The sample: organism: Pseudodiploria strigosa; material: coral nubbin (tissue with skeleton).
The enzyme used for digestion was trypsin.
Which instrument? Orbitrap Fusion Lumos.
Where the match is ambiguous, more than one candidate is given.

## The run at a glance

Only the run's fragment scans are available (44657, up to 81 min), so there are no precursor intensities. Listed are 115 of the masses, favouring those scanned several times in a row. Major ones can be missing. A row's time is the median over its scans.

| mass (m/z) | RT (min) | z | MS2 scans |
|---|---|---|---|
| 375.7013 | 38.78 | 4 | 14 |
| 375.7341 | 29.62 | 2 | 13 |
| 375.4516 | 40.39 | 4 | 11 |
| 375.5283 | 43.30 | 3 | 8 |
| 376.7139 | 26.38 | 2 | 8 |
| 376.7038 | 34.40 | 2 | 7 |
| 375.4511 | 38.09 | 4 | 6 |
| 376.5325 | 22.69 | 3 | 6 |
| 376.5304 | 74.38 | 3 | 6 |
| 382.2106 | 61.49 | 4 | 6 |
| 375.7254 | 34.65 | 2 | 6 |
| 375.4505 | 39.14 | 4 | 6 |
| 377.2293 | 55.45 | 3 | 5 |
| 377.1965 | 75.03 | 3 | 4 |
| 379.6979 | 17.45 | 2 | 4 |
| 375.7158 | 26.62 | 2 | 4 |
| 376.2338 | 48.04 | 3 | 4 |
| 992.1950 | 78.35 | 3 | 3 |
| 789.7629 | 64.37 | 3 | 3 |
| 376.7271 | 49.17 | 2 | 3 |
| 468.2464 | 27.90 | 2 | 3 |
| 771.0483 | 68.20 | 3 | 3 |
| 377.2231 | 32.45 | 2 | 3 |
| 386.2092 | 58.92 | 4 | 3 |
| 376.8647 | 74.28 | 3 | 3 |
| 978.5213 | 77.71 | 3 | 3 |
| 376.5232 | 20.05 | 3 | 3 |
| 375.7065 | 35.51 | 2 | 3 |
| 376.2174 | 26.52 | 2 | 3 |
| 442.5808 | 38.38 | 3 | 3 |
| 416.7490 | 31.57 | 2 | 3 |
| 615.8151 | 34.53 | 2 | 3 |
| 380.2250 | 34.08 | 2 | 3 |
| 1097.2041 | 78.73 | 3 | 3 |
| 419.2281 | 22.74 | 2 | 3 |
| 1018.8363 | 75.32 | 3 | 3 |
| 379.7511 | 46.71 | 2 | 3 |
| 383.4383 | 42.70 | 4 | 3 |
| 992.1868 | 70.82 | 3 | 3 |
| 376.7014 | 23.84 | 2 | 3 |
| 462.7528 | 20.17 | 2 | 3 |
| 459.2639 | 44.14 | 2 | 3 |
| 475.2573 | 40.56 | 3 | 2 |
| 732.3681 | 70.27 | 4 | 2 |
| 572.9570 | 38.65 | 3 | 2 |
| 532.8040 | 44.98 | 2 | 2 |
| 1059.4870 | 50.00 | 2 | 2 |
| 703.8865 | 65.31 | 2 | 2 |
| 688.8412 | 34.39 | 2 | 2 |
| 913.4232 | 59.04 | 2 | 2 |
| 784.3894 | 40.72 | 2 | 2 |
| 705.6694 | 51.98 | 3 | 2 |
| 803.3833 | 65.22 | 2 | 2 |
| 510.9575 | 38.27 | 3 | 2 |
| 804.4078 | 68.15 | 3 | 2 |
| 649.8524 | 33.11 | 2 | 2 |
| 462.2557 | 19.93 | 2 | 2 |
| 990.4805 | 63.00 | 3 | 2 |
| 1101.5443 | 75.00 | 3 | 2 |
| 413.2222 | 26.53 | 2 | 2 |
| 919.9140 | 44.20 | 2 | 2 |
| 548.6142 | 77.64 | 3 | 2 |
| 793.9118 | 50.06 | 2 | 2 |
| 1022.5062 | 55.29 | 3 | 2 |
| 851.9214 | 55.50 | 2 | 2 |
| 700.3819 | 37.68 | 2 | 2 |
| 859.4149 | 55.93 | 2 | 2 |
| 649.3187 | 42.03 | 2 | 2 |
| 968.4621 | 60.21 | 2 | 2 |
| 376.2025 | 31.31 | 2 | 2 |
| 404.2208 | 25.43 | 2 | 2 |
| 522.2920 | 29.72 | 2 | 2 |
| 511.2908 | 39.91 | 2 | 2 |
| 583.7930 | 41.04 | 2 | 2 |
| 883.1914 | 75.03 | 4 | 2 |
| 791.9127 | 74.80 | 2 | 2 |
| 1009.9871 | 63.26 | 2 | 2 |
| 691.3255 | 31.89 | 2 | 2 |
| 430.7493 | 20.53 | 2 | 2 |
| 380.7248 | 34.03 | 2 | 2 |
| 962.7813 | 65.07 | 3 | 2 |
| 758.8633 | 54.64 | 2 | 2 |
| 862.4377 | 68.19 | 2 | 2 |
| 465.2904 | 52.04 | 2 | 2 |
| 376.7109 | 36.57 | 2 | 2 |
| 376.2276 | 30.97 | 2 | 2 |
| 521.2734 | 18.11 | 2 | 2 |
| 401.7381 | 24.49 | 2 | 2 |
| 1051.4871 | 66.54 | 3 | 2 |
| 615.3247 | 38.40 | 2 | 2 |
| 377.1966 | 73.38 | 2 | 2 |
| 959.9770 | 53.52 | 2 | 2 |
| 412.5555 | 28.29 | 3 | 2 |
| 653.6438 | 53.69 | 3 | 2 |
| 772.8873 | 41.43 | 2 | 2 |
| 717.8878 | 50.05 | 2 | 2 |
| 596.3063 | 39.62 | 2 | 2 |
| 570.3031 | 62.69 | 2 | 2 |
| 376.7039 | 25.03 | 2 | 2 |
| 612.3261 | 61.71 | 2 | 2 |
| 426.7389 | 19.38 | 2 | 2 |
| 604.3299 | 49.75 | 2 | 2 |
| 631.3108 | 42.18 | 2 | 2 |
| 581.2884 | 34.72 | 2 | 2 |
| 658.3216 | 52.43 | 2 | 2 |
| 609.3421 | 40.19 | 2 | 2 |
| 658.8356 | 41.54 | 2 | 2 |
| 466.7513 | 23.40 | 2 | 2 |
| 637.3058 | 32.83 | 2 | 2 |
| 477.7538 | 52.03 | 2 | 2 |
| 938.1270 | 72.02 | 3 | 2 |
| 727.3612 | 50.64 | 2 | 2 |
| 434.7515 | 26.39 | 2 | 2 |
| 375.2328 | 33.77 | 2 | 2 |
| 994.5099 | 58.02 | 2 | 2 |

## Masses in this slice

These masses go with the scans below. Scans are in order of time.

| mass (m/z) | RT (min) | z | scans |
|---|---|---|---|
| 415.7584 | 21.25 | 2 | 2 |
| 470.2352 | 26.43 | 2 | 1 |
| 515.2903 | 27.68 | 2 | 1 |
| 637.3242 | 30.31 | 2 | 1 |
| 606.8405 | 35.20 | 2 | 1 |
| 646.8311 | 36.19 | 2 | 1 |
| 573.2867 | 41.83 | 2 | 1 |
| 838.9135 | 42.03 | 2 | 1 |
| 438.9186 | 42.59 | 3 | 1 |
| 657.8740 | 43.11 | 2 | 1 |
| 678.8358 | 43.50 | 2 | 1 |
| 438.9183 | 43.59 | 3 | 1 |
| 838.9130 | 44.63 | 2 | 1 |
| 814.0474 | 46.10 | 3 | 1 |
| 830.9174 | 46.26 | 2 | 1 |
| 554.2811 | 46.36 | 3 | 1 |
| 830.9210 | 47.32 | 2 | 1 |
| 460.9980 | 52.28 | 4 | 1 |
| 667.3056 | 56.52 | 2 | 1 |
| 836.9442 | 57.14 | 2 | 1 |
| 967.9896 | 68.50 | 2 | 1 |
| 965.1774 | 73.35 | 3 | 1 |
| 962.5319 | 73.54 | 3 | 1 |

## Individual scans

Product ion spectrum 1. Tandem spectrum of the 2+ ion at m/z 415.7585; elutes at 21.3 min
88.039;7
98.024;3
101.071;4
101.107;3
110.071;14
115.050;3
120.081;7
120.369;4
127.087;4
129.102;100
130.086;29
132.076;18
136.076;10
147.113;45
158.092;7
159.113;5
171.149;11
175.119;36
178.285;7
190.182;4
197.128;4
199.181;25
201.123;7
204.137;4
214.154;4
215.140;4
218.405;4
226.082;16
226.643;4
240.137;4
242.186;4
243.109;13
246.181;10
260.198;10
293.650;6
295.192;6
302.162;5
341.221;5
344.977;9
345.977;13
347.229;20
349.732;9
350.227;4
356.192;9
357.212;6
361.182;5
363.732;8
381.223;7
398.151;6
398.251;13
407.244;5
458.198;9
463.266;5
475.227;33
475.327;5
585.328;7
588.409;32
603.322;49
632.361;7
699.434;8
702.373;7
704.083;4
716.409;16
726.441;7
Annotated peaks:
147.11  y1 +K
246.18  y2 +V
347.23  y3 +T
475.33  y4 +K
588.41  y5 +L
243.11  b2 +NQ
356.19  b3 +L
129.10  y1-H2O
130.09  y1-NH3
699.43  y6-NH3
349.73  y6-H2O++
350.23  y6-NH3++
226.08  b2-NH3
407.24  p-NH3++
101.07  imm(Q)
101.11  imm(K)
Best match: NQLKTVK (strong)

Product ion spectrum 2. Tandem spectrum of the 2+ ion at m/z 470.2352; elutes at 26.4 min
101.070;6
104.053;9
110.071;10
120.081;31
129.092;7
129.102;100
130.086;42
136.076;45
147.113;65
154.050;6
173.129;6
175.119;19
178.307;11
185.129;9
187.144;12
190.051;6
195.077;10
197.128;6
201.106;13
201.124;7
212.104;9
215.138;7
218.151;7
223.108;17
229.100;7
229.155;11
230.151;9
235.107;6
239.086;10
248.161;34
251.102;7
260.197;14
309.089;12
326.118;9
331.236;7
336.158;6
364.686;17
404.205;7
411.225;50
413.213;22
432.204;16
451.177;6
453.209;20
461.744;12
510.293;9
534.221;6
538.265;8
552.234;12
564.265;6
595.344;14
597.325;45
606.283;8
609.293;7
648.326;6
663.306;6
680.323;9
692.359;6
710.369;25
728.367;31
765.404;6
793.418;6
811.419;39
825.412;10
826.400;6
Annotated peaks:
147.11  y1 +K
248.16  y2 +T
411.23  y3 +Y
510.29  y4 +V
597.33  y5 +S
728.37  y6 +M
364.69  y6++
825.41  y7 +P
413.21  y7++
212.10  b2 +NP
129.10  y1-H2O
130.09  y1-NH3
230.15  y2-H2O
404.21  y7-H2O++
195.08  b2-NH3
326.12  b3-NH3
201.11  int PM-CO
229.10  int PM
104.05  imm(M)
136.08  imm(Y)
Best match: NPMSVYTK (very strong)

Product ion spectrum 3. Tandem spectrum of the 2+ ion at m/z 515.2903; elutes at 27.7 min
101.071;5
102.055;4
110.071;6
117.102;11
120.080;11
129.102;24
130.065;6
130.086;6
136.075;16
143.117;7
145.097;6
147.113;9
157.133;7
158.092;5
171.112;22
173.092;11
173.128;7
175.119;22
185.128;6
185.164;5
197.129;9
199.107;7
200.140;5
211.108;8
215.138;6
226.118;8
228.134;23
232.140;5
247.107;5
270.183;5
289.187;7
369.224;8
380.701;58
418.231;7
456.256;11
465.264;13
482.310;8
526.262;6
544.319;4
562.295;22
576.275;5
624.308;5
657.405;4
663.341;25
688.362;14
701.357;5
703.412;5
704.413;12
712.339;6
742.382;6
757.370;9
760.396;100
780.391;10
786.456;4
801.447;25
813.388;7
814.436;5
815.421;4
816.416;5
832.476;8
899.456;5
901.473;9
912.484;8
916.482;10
Annotated peaks:
147.11  y1 +K
289.19  y3 +AA
418.23  y4 +E
688.36  y7 +GNV
801.45  y8 +L
228.13  b2 +VQ
129.10  y1-H2O
130.09  y1-NH3
912.48  y9-NH3
456.26  y9-H2O++
211.11  b2-NH3
200.14  a2
101.07  imm(Q)
102.06  imm(E)
Best match: VQLGNVEAAK as its M+1 isotope (very strong)

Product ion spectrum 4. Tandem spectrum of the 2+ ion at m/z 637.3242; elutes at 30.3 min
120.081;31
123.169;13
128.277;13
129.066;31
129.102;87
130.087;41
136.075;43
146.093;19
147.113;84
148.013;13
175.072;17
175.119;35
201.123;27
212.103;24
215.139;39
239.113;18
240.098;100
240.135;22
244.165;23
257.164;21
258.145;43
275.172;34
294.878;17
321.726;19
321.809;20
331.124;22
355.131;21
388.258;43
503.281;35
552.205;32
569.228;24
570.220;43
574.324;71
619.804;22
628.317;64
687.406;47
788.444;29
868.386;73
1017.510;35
Annotated peaks:
147.11  y1 +K
275.17  y2 +Q
388.26  y3 +L
503.28  y4 +D
574.32  y5 +A
687.41  y6 +L
788.44  y7 +T
1017.51  y9 +DN
129.10  y1-H2O
130.09  y1-NH3
258.15  y2-NH3
239.11  b2-H2O
240.10  b2-NH3
355.13  b3-NH3
569.23  b5-H2O
570.22  b5-NH3
868.39  b8-H2O
628.32  p-H2O++
215.14  int TL
331.12  int DNT
Best match: QQDNTLADLQK (very strong)

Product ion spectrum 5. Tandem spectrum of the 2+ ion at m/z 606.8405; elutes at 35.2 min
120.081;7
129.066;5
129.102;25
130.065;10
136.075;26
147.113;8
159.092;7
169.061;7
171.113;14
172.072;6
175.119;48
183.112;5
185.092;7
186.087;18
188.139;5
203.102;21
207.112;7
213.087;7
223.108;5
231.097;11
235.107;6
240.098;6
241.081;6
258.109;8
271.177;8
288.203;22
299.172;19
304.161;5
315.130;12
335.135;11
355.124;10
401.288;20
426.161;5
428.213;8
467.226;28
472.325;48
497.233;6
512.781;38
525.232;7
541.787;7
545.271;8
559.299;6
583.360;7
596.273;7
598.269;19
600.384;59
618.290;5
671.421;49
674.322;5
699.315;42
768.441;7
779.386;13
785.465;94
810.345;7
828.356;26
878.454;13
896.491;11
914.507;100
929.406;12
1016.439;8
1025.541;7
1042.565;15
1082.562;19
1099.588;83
Annotated peaks:
175.12  y1 +R
288.20  y2 +L
401.29  y3 +L
472.33  y4 +A
600.38  y5 +Q
671.42  y6 +A
785.47  y7 +N
914.51  y8 +E
1042.57  y9 +Q
1099.59  y10 +G
171.11  b2 +LG
299.17  b3 +Q
428.21  b4 +E
583.36  y5-NH3
768.44  y7-NH3
896.49  y8-H2O
1025.54  y9-NH3
512.78  y9-H2O++
1082.56  y10-NH3
541.79  y10-NH3++
525.23  b5-NH3
596.27  b6-NH3
271.18  a3
186.09  int GQ
240.10  int QE-H2O
258.11  int QE
315.13  int GQE
Best match: LGQENAQALLR (very strong)

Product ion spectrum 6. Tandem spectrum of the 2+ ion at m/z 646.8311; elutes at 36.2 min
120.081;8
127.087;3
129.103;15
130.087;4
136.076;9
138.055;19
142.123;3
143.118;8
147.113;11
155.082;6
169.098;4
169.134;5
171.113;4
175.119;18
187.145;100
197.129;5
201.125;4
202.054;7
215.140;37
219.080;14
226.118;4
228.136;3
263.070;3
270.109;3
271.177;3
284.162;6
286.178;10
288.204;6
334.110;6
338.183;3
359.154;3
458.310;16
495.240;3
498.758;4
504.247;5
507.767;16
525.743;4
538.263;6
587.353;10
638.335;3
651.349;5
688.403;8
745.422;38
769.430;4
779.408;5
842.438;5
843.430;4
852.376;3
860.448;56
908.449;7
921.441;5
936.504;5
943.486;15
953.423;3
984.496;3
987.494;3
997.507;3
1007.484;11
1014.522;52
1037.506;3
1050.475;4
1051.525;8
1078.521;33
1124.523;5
Annotated peaks:
175.12  y1 +R
288.20  y2 +I
458.31  y4 +GL
587.35  y5 +E
688.40  y6 +T
745.42  y7 +G
860.45  y8 +D
1007.48  y9 +M[Oxidation]
504.25  y9++
1078.52  y10 +A
215.14  b2 +TI
286.18  b3 +A
271.18  y2-NH3
842.44  y8-H2O
843.43  y8-NH3
943.49  y9-CH4SO
495.24  y9-H2O++
1014.52  y10-CH4SO
197.13  b2-H2O
187.15  a2
143.12  int GL-CO
171.11  int GL
219.08  int AM[Oxidation]
263.07  int M[Oxidation]D
334.11  int AM[Oxidation]D
Best match: TIAM[Oxidation]DGTEGLIR (very strong)

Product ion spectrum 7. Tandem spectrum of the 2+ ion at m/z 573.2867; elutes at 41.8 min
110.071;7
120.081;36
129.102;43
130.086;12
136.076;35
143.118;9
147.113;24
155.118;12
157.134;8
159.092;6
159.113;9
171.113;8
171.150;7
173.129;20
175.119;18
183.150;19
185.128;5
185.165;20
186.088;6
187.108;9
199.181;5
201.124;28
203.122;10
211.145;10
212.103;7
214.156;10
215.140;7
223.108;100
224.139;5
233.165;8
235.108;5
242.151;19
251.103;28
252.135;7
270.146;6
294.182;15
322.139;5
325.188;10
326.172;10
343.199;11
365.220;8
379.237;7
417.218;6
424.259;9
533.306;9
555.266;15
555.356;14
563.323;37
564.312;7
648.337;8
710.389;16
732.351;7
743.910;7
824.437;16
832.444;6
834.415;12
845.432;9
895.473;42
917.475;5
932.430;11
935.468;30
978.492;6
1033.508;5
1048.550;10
Annotated peaks:
147.11  y1 +K
294.18  y2 +F
365.22  y3 +A
563.32  y5 +PT
710.39  y6 +F
824.44  y7 +N
895.47  y8 +A
251.10  b2 +SY
322.14  b3 +A
129.10  y1-H2O
130.09  y1-NH3
223.11  a2
186.09  int AN
235.11  int YA
252.14  int PTA-H2O
270.15  int PTA
417.22  int FPTA
120.08  imm(F)
136.08  imm(Y)
Best match: SYANFPTAFK (very strong)

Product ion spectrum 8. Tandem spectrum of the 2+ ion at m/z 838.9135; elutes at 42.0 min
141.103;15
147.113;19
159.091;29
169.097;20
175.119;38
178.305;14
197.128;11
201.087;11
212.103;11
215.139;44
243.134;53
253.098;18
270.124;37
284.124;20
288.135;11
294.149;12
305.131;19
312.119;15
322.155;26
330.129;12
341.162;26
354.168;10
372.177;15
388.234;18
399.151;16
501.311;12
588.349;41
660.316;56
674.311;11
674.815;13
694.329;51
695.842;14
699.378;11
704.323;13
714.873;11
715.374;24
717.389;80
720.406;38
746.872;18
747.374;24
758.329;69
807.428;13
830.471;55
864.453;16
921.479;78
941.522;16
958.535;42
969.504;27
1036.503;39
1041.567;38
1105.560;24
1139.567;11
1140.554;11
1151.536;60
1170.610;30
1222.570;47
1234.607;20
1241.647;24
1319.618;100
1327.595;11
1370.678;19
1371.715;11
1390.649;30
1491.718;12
Annotated peaks:
175.12  y1 +R
388.23  y3 +NV
501.31  y4 +L
588.35  y5 +S
717.39  y6 +E
830.47  y7 +I
958.54  y8 +Q
1105.56  y9 +M[Oxidation]
1234.61  y10 +E
243.13  b2 +LE
372.18  b3 +E
699.38  y6-H2O
941.52  y8-NH3
1041.57  y9-CH4SO
1170.61  y10-CH4SO
1241.65  y11-CH4SO
354.17  b3-H2O
215.14  a2
312.12  int EEA-H2O
330.13  int EEA
Best match: LEEAEM[Oxidation]QIESLNVR (very strong)

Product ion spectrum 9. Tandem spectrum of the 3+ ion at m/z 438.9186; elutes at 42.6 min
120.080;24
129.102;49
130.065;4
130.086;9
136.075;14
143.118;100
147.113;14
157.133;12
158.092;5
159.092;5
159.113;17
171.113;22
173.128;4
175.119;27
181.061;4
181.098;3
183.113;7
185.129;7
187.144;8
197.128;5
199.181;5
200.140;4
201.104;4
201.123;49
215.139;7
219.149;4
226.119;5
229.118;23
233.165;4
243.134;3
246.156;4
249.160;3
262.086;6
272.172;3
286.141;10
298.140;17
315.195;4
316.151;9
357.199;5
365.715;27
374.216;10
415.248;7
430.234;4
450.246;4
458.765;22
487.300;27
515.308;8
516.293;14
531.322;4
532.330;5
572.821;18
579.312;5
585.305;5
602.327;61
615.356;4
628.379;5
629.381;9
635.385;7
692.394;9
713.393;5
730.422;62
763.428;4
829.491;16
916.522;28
Annotated peaks:
175.12  y1 +R
246.16  y2 +A
374.22  y3 +Q
487.30  y4 +L
602.33  y5 +D
730.42  y6 +K
365.72  y6++
829.49  y7 +V
415.25  y7++
916.52  y8 +S
458.77  y8++
515.31  y9++ +L
572.82  y10++ +D
171.11  b2 +GL
286.14  b3 +D
158.09  y1-NH3
585.31  y5-NH3
713.39  y6-NH3
357.20  y6-NH3++
143.12  a2
173.13  int LS-CO
183.11  int LS-H2O
201.12  int LS
229.12  int LD
298.14  int DLS-H2O
316.15  int DLS
430.23  int SVKD
Best match: GLDLSVKDLQAR (very strong)

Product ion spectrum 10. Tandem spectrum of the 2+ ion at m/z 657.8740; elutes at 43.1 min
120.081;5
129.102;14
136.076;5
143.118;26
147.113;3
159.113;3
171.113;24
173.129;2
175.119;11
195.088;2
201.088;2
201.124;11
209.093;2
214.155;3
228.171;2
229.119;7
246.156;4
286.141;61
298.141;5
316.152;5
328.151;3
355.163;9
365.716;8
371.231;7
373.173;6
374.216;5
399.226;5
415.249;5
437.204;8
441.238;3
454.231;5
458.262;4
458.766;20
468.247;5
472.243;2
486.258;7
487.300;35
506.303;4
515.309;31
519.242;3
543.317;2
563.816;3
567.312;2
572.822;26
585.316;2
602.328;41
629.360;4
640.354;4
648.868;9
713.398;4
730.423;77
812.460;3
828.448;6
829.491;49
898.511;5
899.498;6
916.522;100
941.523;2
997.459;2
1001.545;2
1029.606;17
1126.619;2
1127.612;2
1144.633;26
Same neutral mass as scan 9, at another charge. Shared peaks include that scan's y6, y6++, y7, y7++, y8, y8++, y9++ and y10++.
Annotated peaks:
175.12  y1 +R
246.16  y2 +A
374.22  y3 +Q
487.30  y4 +L
602.33  y5 +D
730.42  y6 +K
365.72  y6++
829.49  y7 +V
415.25  y7++
916.52  y8 +S
458.77  y8++
1029.61  y9 +L
515.31  y9++
1144.63  y10 +D
572.82  y10++
629.36  y11++ +L
171.11  b2 +GL
286.14  b3 +D
399.23  b4 +L
486.26  b5 +S
828.45  b8 +VKD
713.40  y6-NH3
812.46  y7-NH3
898.51  y8-H2O
899.50  y8-NH3
506.30  y9-H2O++
1126.62  y10-H2O
1127.61  y10-NH3
563.82  y10-H2O++
468.25  b5-H2O
567.31  b6-H2O
143.12  a2
371.23  a4
458.26  a5
648.87  p-H2O++
173.13  int LS-CO
201.12  int LS
228.17  int VK
229.12  int LD
298.14  int DLS-H2O
316.15  int DLS
Best match: GLDLSVKDLQAR (very strong)

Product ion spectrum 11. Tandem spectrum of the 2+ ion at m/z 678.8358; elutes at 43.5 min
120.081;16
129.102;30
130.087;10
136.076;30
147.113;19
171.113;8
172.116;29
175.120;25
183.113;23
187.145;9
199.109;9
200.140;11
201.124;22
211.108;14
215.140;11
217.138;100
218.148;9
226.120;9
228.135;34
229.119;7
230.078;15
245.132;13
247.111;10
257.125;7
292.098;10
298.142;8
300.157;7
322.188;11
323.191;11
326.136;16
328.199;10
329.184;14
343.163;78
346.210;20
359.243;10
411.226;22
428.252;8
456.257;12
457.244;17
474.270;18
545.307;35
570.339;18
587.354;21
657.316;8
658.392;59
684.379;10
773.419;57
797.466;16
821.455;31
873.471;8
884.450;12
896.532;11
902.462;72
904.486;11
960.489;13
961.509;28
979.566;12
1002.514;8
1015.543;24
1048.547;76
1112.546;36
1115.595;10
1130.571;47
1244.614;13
Annotated peaks:
175.12  y1 +R
359.24  y3 +IA
545.31  y5 +GE
658.39  y6 +L
821.46  y7 +Y
1112.55  y10 +SGM[Oxidation]
245.13  b2 +MI
961.51  y9-CH4SO
1048.55  y10-CH4SO
217.14  a2
292.10  int SGM[Oxidation]
300.16  int LGE
136.08  imm(Y)
Best match: MISGM[Oxidation]YLGEIAR (very strong)

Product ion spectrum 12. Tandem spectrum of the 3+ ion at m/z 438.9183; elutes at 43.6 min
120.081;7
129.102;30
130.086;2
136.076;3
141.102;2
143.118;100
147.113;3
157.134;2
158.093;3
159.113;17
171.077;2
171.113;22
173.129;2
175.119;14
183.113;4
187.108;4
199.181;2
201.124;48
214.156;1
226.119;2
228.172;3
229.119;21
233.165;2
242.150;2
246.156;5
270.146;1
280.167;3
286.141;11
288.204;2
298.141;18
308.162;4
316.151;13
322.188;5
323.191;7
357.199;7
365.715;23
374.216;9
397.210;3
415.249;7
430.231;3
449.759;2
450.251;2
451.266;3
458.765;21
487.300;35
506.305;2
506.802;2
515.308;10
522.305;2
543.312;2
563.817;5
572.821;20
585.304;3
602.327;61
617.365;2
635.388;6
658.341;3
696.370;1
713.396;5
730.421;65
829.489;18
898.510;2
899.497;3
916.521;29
The same neutral mass as scan 10, in a different charge state and at about the same time. Recurring here: scan 10's y6, y6++, y7, y7++, y8, y8++, y9++ and y10++.
Annotated peaks:
175.12  y1 +R
246.16  y2 +A
374.22  y3 +Q
487.30  y4 +L
602.33  y5 +D
730.42  y6 +K
365.72  y6++
829.49  y7 +V
415.25  y7++
916.52  y8 +S
458.77  y8++
515.31  y9++ +L
572.82  y10++ +D
171.11  b2 +GL
286.14  b3 +D
158.09  y1-NH3
585.30  y5-NH3
713.40  y6-NH3
357.20  y6-NH3++
898.51  y8-H2O
899.50  y8-NH3
449.76  y8-H2O++
450.25  y8-NH3++
506.31  y9-H2O++
563.82  y10-H2O++
143.12  a2
159.11  int SV-CO
173.13  int LS-CO
183.11  int LS-H2O
187.11  int SV
201.12  int LS
214.16  int LQ-CO
228.17  int VK
229.12  int LD
242.15  int LQ
298.14  int DLS-H2O
316.15  int DLS
430.23  int SVKD
506.80  y9-H2O++ 13C
Best match: GLDLSVKDLQAR (very strong)

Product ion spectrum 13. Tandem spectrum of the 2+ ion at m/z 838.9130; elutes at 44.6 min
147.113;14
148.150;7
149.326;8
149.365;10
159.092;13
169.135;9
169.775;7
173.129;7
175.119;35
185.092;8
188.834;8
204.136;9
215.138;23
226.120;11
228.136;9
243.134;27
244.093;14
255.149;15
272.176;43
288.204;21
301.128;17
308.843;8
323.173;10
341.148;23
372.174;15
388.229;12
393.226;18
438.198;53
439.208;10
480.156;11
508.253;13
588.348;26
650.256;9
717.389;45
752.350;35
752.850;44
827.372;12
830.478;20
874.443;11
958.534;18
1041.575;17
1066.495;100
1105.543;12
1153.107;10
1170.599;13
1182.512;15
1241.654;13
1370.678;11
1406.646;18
Same precursor as scan 8, but 3 min later. Recurring here: scan 8's b2, b3, y1, y3, y5, y6, y7 and y8.
Annotated peaks:
175.12  y1 +R
388.23  y3 +NV
588.35  y5 +SL
717.39  y6 +E
830.48  y7 +I
958.53  y8 +Q
243.13  b2 +LE
372.17  b3 +E
1041.58  y9-CH4SO
1241.65  y11-CH4SO
215.14  a2
Best match: LEEAEM[Oxidation]QIESLNVR (very strong)

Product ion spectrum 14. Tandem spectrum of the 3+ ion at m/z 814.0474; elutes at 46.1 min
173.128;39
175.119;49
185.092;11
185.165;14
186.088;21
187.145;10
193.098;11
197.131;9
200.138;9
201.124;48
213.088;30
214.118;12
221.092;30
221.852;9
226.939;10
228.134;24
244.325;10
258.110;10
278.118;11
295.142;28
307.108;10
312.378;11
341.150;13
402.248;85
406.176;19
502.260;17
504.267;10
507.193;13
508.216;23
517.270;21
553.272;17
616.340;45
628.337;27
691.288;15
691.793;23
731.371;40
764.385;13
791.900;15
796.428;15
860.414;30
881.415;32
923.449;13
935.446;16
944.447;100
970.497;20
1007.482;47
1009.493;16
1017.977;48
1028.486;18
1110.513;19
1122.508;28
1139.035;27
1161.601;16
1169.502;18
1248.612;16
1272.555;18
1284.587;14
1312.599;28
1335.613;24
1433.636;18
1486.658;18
Annotated peaks:
175.12  y1 +R
402.25  y4 +GVA
517.27  y5 +D
616.34  y6 +V
731.37  y7 +D
860.41  y8 +E
1007.48  y9 +F
1122.51  y10 +D
1335.61  y12 +NV
944.45  y17++
1017.98  y18++ +F
1110.51  y20++ +GQ
1139.04  y21++ +G
221.09  b2 +YG
278.12  b3 +G
406.18  b4 +Q
1433.64  b13
935.45  y17-H2O++
193.10  a2
185.09  int PS
186.09  int GQ
213.09  int PD
214.12  int NV
228.13  int GVA
553.27  int PSRPD
Best match: YGGQFPSRPDNVDFEDVDGVAR (very strong)

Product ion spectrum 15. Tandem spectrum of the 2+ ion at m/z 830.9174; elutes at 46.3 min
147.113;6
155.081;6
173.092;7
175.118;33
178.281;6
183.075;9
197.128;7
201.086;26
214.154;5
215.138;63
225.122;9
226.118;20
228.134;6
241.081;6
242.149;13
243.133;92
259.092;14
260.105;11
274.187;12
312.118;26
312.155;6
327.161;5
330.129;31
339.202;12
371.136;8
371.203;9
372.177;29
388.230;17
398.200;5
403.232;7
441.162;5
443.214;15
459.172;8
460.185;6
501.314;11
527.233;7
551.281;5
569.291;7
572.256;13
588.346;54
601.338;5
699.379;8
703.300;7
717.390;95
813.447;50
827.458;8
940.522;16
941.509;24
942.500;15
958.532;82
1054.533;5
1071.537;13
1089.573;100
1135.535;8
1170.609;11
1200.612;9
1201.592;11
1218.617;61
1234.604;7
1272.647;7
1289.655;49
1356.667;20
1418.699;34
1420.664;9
Relative to scan 13, the neutral mass is about 15.99 Da lighter. Shared peaks include that scan's b2, b3, y1, y3, y5, y6 and y8.
Annotated peaks:
175.12  y1 +R
274.19  y2 +V
388.23  y3 +N
501.31  y4 +L
588.35  y5 +S
717.39  y6 +E
958.53  y8 +QI
1089.57  y9 +M
1218.62  y10 +E
1289.66  y11 +A
1418.70  y12 +E
243.13  b2 +LE
372.18  b3 +E
443.21  b4 +A
572.26  b5 +E
703.30  b6 +M
371.20  y3-NH3
699.38  y6-H2O
813.45  y7-NH3
940.52  y8-H2O
941.51  y8-NH3
1200.61  y10-H2O
1201.59  y10-NH3
225.12  b2-H2O
215.14  a2
173.09  int EA-CO
183.08  int EA-H2O
201.09  int EA
214.15  int QI-CO
228.13  int LN
241.08  int EE-H2O
242.15  int QI
259.09  int EE
260.11  int MQ
312.12  int EEA-H2O
330.13  int EEA
459.17  int EEAE
460.19  int AEMQ
Best match: LEEAEMQIESLNVR (very strong)

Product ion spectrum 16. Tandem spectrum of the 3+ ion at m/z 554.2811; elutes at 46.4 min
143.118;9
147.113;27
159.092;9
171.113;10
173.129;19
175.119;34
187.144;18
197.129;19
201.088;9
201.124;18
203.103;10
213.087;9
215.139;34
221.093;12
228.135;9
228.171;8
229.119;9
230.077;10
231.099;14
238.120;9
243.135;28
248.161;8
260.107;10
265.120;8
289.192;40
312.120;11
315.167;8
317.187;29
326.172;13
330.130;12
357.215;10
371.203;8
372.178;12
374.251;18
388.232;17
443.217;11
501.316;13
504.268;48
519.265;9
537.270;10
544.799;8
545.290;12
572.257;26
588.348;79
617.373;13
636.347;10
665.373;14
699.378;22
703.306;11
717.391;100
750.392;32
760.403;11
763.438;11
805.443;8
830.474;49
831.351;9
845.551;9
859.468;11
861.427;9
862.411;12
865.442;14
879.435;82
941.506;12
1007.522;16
The same neutral mass as scan 15, at another charge and at about the same time. Shared peaks include that scan's b4, b5, b6, y1, y3, y4, y5 and y6.
Annotated peaks:
175.12  y1 +R
388.23  y3 +NV
501.32  y4 +L
588.35  y5 +S
717.39  y6 +E
830.47  y7 +I
545.29  y9++ +MQ
243.14  b2 +LE
372.18  b3 +E
443.22  b4 +A
572.26  b5 +E
703.31  b6 +M
831.35  b7 +Q
371.20  y3-NH3
699.38  y6-H2O
941.51  y8-NH3
215.14  a2
312.12  int EEA-H2O
315.17  int SLN
330.13  int EEA
Best match: LEEAEMQIESLNVR (very strong)

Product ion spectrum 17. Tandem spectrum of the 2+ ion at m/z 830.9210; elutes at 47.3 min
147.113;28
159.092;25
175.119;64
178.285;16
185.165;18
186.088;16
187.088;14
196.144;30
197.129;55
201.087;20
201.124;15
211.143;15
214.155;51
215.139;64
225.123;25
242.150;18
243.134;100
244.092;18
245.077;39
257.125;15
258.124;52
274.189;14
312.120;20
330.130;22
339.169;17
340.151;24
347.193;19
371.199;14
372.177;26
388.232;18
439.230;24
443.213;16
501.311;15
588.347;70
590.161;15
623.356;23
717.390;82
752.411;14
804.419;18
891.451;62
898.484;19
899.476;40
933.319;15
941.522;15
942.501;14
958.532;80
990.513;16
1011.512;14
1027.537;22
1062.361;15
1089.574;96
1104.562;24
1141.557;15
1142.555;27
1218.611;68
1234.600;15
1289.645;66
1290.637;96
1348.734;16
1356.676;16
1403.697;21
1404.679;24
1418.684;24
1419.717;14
The same neutral mass as scan 16, at another charge. Shared peaks include that scan's b2, b3, b4, y1, y3, y4, y5 and y6.
Annotated peaks:
175.12  y1 +R
274.19  y2 +V
388.23  y3 +N
501.31  y4 +L
588.35  y5 +S
717.39  y6 +E
958.53  y8 +QI
1089.57  y9 +M
1218.61  y10 +E
1289.65  y11 +A
1418.68  y12 +E
243.13  b2 +LE
372.18  b3 +E
443.21  b4 +A
225.12  b2-H2O
215.14  a2
201.09  int EA
201.12  int SL
214.16  int QI-CO
242.15  int QI
312.12  int EEA-H2O
330.13  int EEA
1290.64  y11 13C
Best match: LEEAEMQIESLNVR (strong)

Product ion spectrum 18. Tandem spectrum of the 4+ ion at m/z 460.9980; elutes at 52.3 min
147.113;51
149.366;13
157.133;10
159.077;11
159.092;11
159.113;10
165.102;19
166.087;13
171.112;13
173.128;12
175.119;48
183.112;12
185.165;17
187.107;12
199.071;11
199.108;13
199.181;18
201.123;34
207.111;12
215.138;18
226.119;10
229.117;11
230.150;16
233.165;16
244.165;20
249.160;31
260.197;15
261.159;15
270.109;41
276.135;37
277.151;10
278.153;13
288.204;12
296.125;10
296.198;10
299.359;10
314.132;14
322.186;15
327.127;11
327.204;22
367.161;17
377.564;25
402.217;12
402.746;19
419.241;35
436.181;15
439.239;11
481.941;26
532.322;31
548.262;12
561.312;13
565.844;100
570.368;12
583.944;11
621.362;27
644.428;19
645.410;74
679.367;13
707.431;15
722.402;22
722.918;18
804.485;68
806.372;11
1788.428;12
Annotated peaks:
147.11  y1 +K
244.17  y2 +P
570.37  y5 +VAR
707.43  y6 +H
804.49  y7 +P
402.75  y7++
565.84  y10++ +PTK
377.56  y10+++
722.40  y13++ +PSE
481.94  y13+++
226.12  b3 +AGP
621.36  y11-H2O++
270.11  int PGD
296.13  int PSE-H2O
314.13  int PSE
327.13  int GPGD
327.20  int PTK
367.16  int PGDP
561.31  int PTKPH
Best match: AGPGDPSEPTKPHVARPK (strong)

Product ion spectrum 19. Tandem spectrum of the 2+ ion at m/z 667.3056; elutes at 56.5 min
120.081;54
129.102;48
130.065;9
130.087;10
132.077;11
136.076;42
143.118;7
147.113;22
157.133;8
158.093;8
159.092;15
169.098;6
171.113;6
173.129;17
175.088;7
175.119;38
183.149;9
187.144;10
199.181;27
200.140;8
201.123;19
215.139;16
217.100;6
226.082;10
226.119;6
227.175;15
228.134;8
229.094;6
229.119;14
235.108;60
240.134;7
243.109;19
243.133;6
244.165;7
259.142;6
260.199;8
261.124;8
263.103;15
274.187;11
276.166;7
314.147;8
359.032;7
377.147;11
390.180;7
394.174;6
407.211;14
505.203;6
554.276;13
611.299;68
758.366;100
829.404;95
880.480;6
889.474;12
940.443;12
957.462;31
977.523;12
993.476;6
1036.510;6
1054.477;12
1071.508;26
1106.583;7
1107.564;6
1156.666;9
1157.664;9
Annotated peaks:
175.12  y1 +R
276.17  y2 +T
407.21  y3 +M
554.28  y4 +F
611.30  y5 +G
758.37  y6 +F
829.40  y7 +A
957.46  y8 +Q
1071.51  y9 +N
263.10  b2 +DF
377.15  b3 +N
505.20  b4 +Q
158.09  y1-NH3
259.14  y2-NH3
390.18  y3-NH3
940.44  y8-NH3
1054.48  y9-NH3
235.11  a2
243.11  int NQ
314.15  int NQA
120.08  imm(F)
Best match: DFNQAFGFMTR (very strong)

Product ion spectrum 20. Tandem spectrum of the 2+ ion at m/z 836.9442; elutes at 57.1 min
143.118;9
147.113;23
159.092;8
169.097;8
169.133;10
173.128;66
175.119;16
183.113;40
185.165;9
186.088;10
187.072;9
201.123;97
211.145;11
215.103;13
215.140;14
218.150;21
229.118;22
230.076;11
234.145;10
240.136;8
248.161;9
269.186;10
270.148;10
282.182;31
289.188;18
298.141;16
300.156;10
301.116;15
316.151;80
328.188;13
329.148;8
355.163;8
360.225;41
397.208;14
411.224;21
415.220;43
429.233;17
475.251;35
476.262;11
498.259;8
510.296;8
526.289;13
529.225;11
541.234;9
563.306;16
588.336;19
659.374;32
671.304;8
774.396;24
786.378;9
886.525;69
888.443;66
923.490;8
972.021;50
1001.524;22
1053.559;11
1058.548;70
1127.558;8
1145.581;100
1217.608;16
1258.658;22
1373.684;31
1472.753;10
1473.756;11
Annotated peaks:
147.11  y1 +K
218.15  y2 +A
289.19  y3 +A
360.23  y4 +A
475.25  y5 +D
588.34  y6 +L
659.37  y7 +A
774.40  y8 +D
888.44  y9 +N
1001.52  y10 +I
1058.55  y11 +G
1145.58  y12 +S
1258.66  y13 +L
1373.68  y14 +D
1472.75  y15 +V
201.12  b2 +VT
415.22  b4 +VD
1127.56  y12-H2O
183.11  b2-H2O
282.18  b3-H2O
397.21  b4-H2O
510.30  b5-H2O
173.13  a2
187.07  int DA
215.10  int VD
229.12  int DL
230.08  int ND
298.14  int TVD-H2O
300.16  int DAL
301.12  int NDA
316.15  int TVD
328.19  int VDL
329.15  int DAAA
429.23  int TVDL
1473.76  y15 13C
Best match: VTVDLSGINDALDAAAK (very strong)

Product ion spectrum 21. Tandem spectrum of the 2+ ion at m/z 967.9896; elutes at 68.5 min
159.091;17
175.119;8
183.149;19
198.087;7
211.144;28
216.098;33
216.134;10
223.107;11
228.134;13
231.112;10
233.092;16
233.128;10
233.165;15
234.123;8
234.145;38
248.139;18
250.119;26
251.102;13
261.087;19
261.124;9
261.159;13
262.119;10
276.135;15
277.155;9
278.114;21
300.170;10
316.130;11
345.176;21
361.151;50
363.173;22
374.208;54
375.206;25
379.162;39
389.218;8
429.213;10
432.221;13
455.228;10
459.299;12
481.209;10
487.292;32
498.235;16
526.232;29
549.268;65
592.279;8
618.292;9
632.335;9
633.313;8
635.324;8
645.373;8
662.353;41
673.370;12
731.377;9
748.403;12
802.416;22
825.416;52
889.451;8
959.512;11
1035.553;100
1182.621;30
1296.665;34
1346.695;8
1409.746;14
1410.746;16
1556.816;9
Annotated peaks:
234.15  y2 +SK
549.27  y4 +WE
662.35  y5 +L
825.42  y6 +Y
1035.55  y8 +PI
1182.62  y9 +F
1296.67  y10 +N
1409.75  y11 +I
1556.82  y12 +F
251.10  b2 +YS
379.16  b3 +Q
526.23  b4 +F
216.13  y2-H2O
345.18  y3-H2O
233.09  b2-H2O
361.15  b3-H2O
223.11  a2
498.24  a4
183.15  int PI-CO
198.09  int SQ-H2O
211.14  int PI
216.10  int SQ
228.13  int IN
233.17  int FI-CO
234.12  int NF-CO
248.14  int QF-CO
261.16  int FI
262.12  int NF
276.14  int QF
277.16  int IY
300.17  int LW
316.13  int WE
374.21  int PIY
375.21  int FIN
389.22  int QFI
429.21  int LWE
487.29  int PIYL
592.28  int YLWE
673.37  int PIYLW
802.42  int PIYLWE
159.09  imm(W)
1410.75  y11 13C
Best match: YSQFINFPIYLWESK (very strong)

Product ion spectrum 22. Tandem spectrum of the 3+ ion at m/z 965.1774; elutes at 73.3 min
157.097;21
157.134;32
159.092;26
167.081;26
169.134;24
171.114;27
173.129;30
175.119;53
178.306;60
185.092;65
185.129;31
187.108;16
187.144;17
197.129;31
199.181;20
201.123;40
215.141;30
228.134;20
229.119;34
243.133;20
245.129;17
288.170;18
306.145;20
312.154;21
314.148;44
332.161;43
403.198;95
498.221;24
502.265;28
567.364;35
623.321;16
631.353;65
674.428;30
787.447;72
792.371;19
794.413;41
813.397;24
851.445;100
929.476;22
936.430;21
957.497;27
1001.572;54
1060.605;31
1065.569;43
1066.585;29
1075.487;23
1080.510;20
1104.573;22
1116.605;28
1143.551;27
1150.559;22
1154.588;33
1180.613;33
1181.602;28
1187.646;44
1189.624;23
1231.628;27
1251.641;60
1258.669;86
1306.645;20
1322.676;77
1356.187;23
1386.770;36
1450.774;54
Annotated peaks:
175.12  y1 +R
631.35  y5
794.41  y6 +Y
851.45  y7 +G
1065.57  y9 +TI
1180.61  y10 +D
1251.64  y11 +A
1322.68  y12 +A
1450.77  y13 +K
1104.57  y20++
1189.62  y22++ +AV
1306.65  y24++ +SF
185.13  b2 +IA
567.36  y5-CH4SO
787.45  y7-CH4SO
1001.57  y9-CH4SO
1116.61  y10-CH4SO
1187.65  y11-CH4SO
1386.77  y13-CH4SO
157.13  a2
306.15  int SFA
314.15  int PSF-H2O
332.16  int PSF
403.20  int APSF
502.27  int PSFAV
Best match: IAPSFAVESIEDALKAADTIGYPVM[Oxidation]IR (very strong)

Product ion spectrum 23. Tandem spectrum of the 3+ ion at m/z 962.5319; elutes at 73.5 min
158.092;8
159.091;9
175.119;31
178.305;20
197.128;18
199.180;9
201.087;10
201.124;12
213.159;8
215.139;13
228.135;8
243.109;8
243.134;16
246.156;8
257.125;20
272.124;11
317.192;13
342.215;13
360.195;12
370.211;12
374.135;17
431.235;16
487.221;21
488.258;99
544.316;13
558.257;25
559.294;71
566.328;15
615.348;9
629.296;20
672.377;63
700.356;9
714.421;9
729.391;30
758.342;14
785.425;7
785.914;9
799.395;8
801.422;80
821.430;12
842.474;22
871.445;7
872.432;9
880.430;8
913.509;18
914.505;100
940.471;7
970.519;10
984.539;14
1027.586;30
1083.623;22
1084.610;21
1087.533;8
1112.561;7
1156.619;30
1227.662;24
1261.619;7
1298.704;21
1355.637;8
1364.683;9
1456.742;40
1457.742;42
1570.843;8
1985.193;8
Annotated peaks: none
Best match: no reliable match

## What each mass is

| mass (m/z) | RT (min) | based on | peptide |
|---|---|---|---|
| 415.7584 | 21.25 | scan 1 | NQLKTVK |
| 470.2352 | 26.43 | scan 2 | NPMSVYTK |
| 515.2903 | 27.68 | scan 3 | VQLGNVEAAK as its M+1 isotope |
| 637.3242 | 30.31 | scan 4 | QQDNTLADLQK |
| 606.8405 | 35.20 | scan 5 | LGQENAQALLR |
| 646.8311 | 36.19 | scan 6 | TIAM[Oxidation]DGTEGLIR |
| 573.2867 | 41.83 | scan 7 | SYANFPTAFK |
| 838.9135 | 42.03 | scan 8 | LEEAEM[Oxidation]QIESLNVR |
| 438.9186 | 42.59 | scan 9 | GLDLSVKDLQAR |
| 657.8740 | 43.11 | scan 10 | GLDLSVKDLQAR |
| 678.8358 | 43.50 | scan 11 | MISGM[Oxidation]YLGEIAR |
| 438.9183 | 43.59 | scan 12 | GLDLSVKDLQAR |
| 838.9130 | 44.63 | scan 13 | LEEAEM[Oxidation]QIESLNVR |
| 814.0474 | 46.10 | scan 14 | YGGQFPSRPDNVDFEDVDGVAR |
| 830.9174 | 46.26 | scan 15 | LEEAEMQIESLNVR |
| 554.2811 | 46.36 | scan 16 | LEEAEMQIESLNVR |
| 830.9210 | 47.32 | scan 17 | LEEAEMQIESLNVR |
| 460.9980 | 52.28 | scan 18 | AGPGDPSEPTKPHVARPK |
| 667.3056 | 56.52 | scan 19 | DFNQAFGFMTR |
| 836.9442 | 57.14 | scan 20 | VTVDLSGINDALDAAAK |
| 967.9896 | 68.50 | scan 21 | YSQFINFPIYLWESK |
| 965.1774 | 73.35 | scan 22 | IAPSFAVESIEDALKAADTIGYPVM[Oxidation]IR |
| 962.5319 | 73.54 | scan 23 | unknown |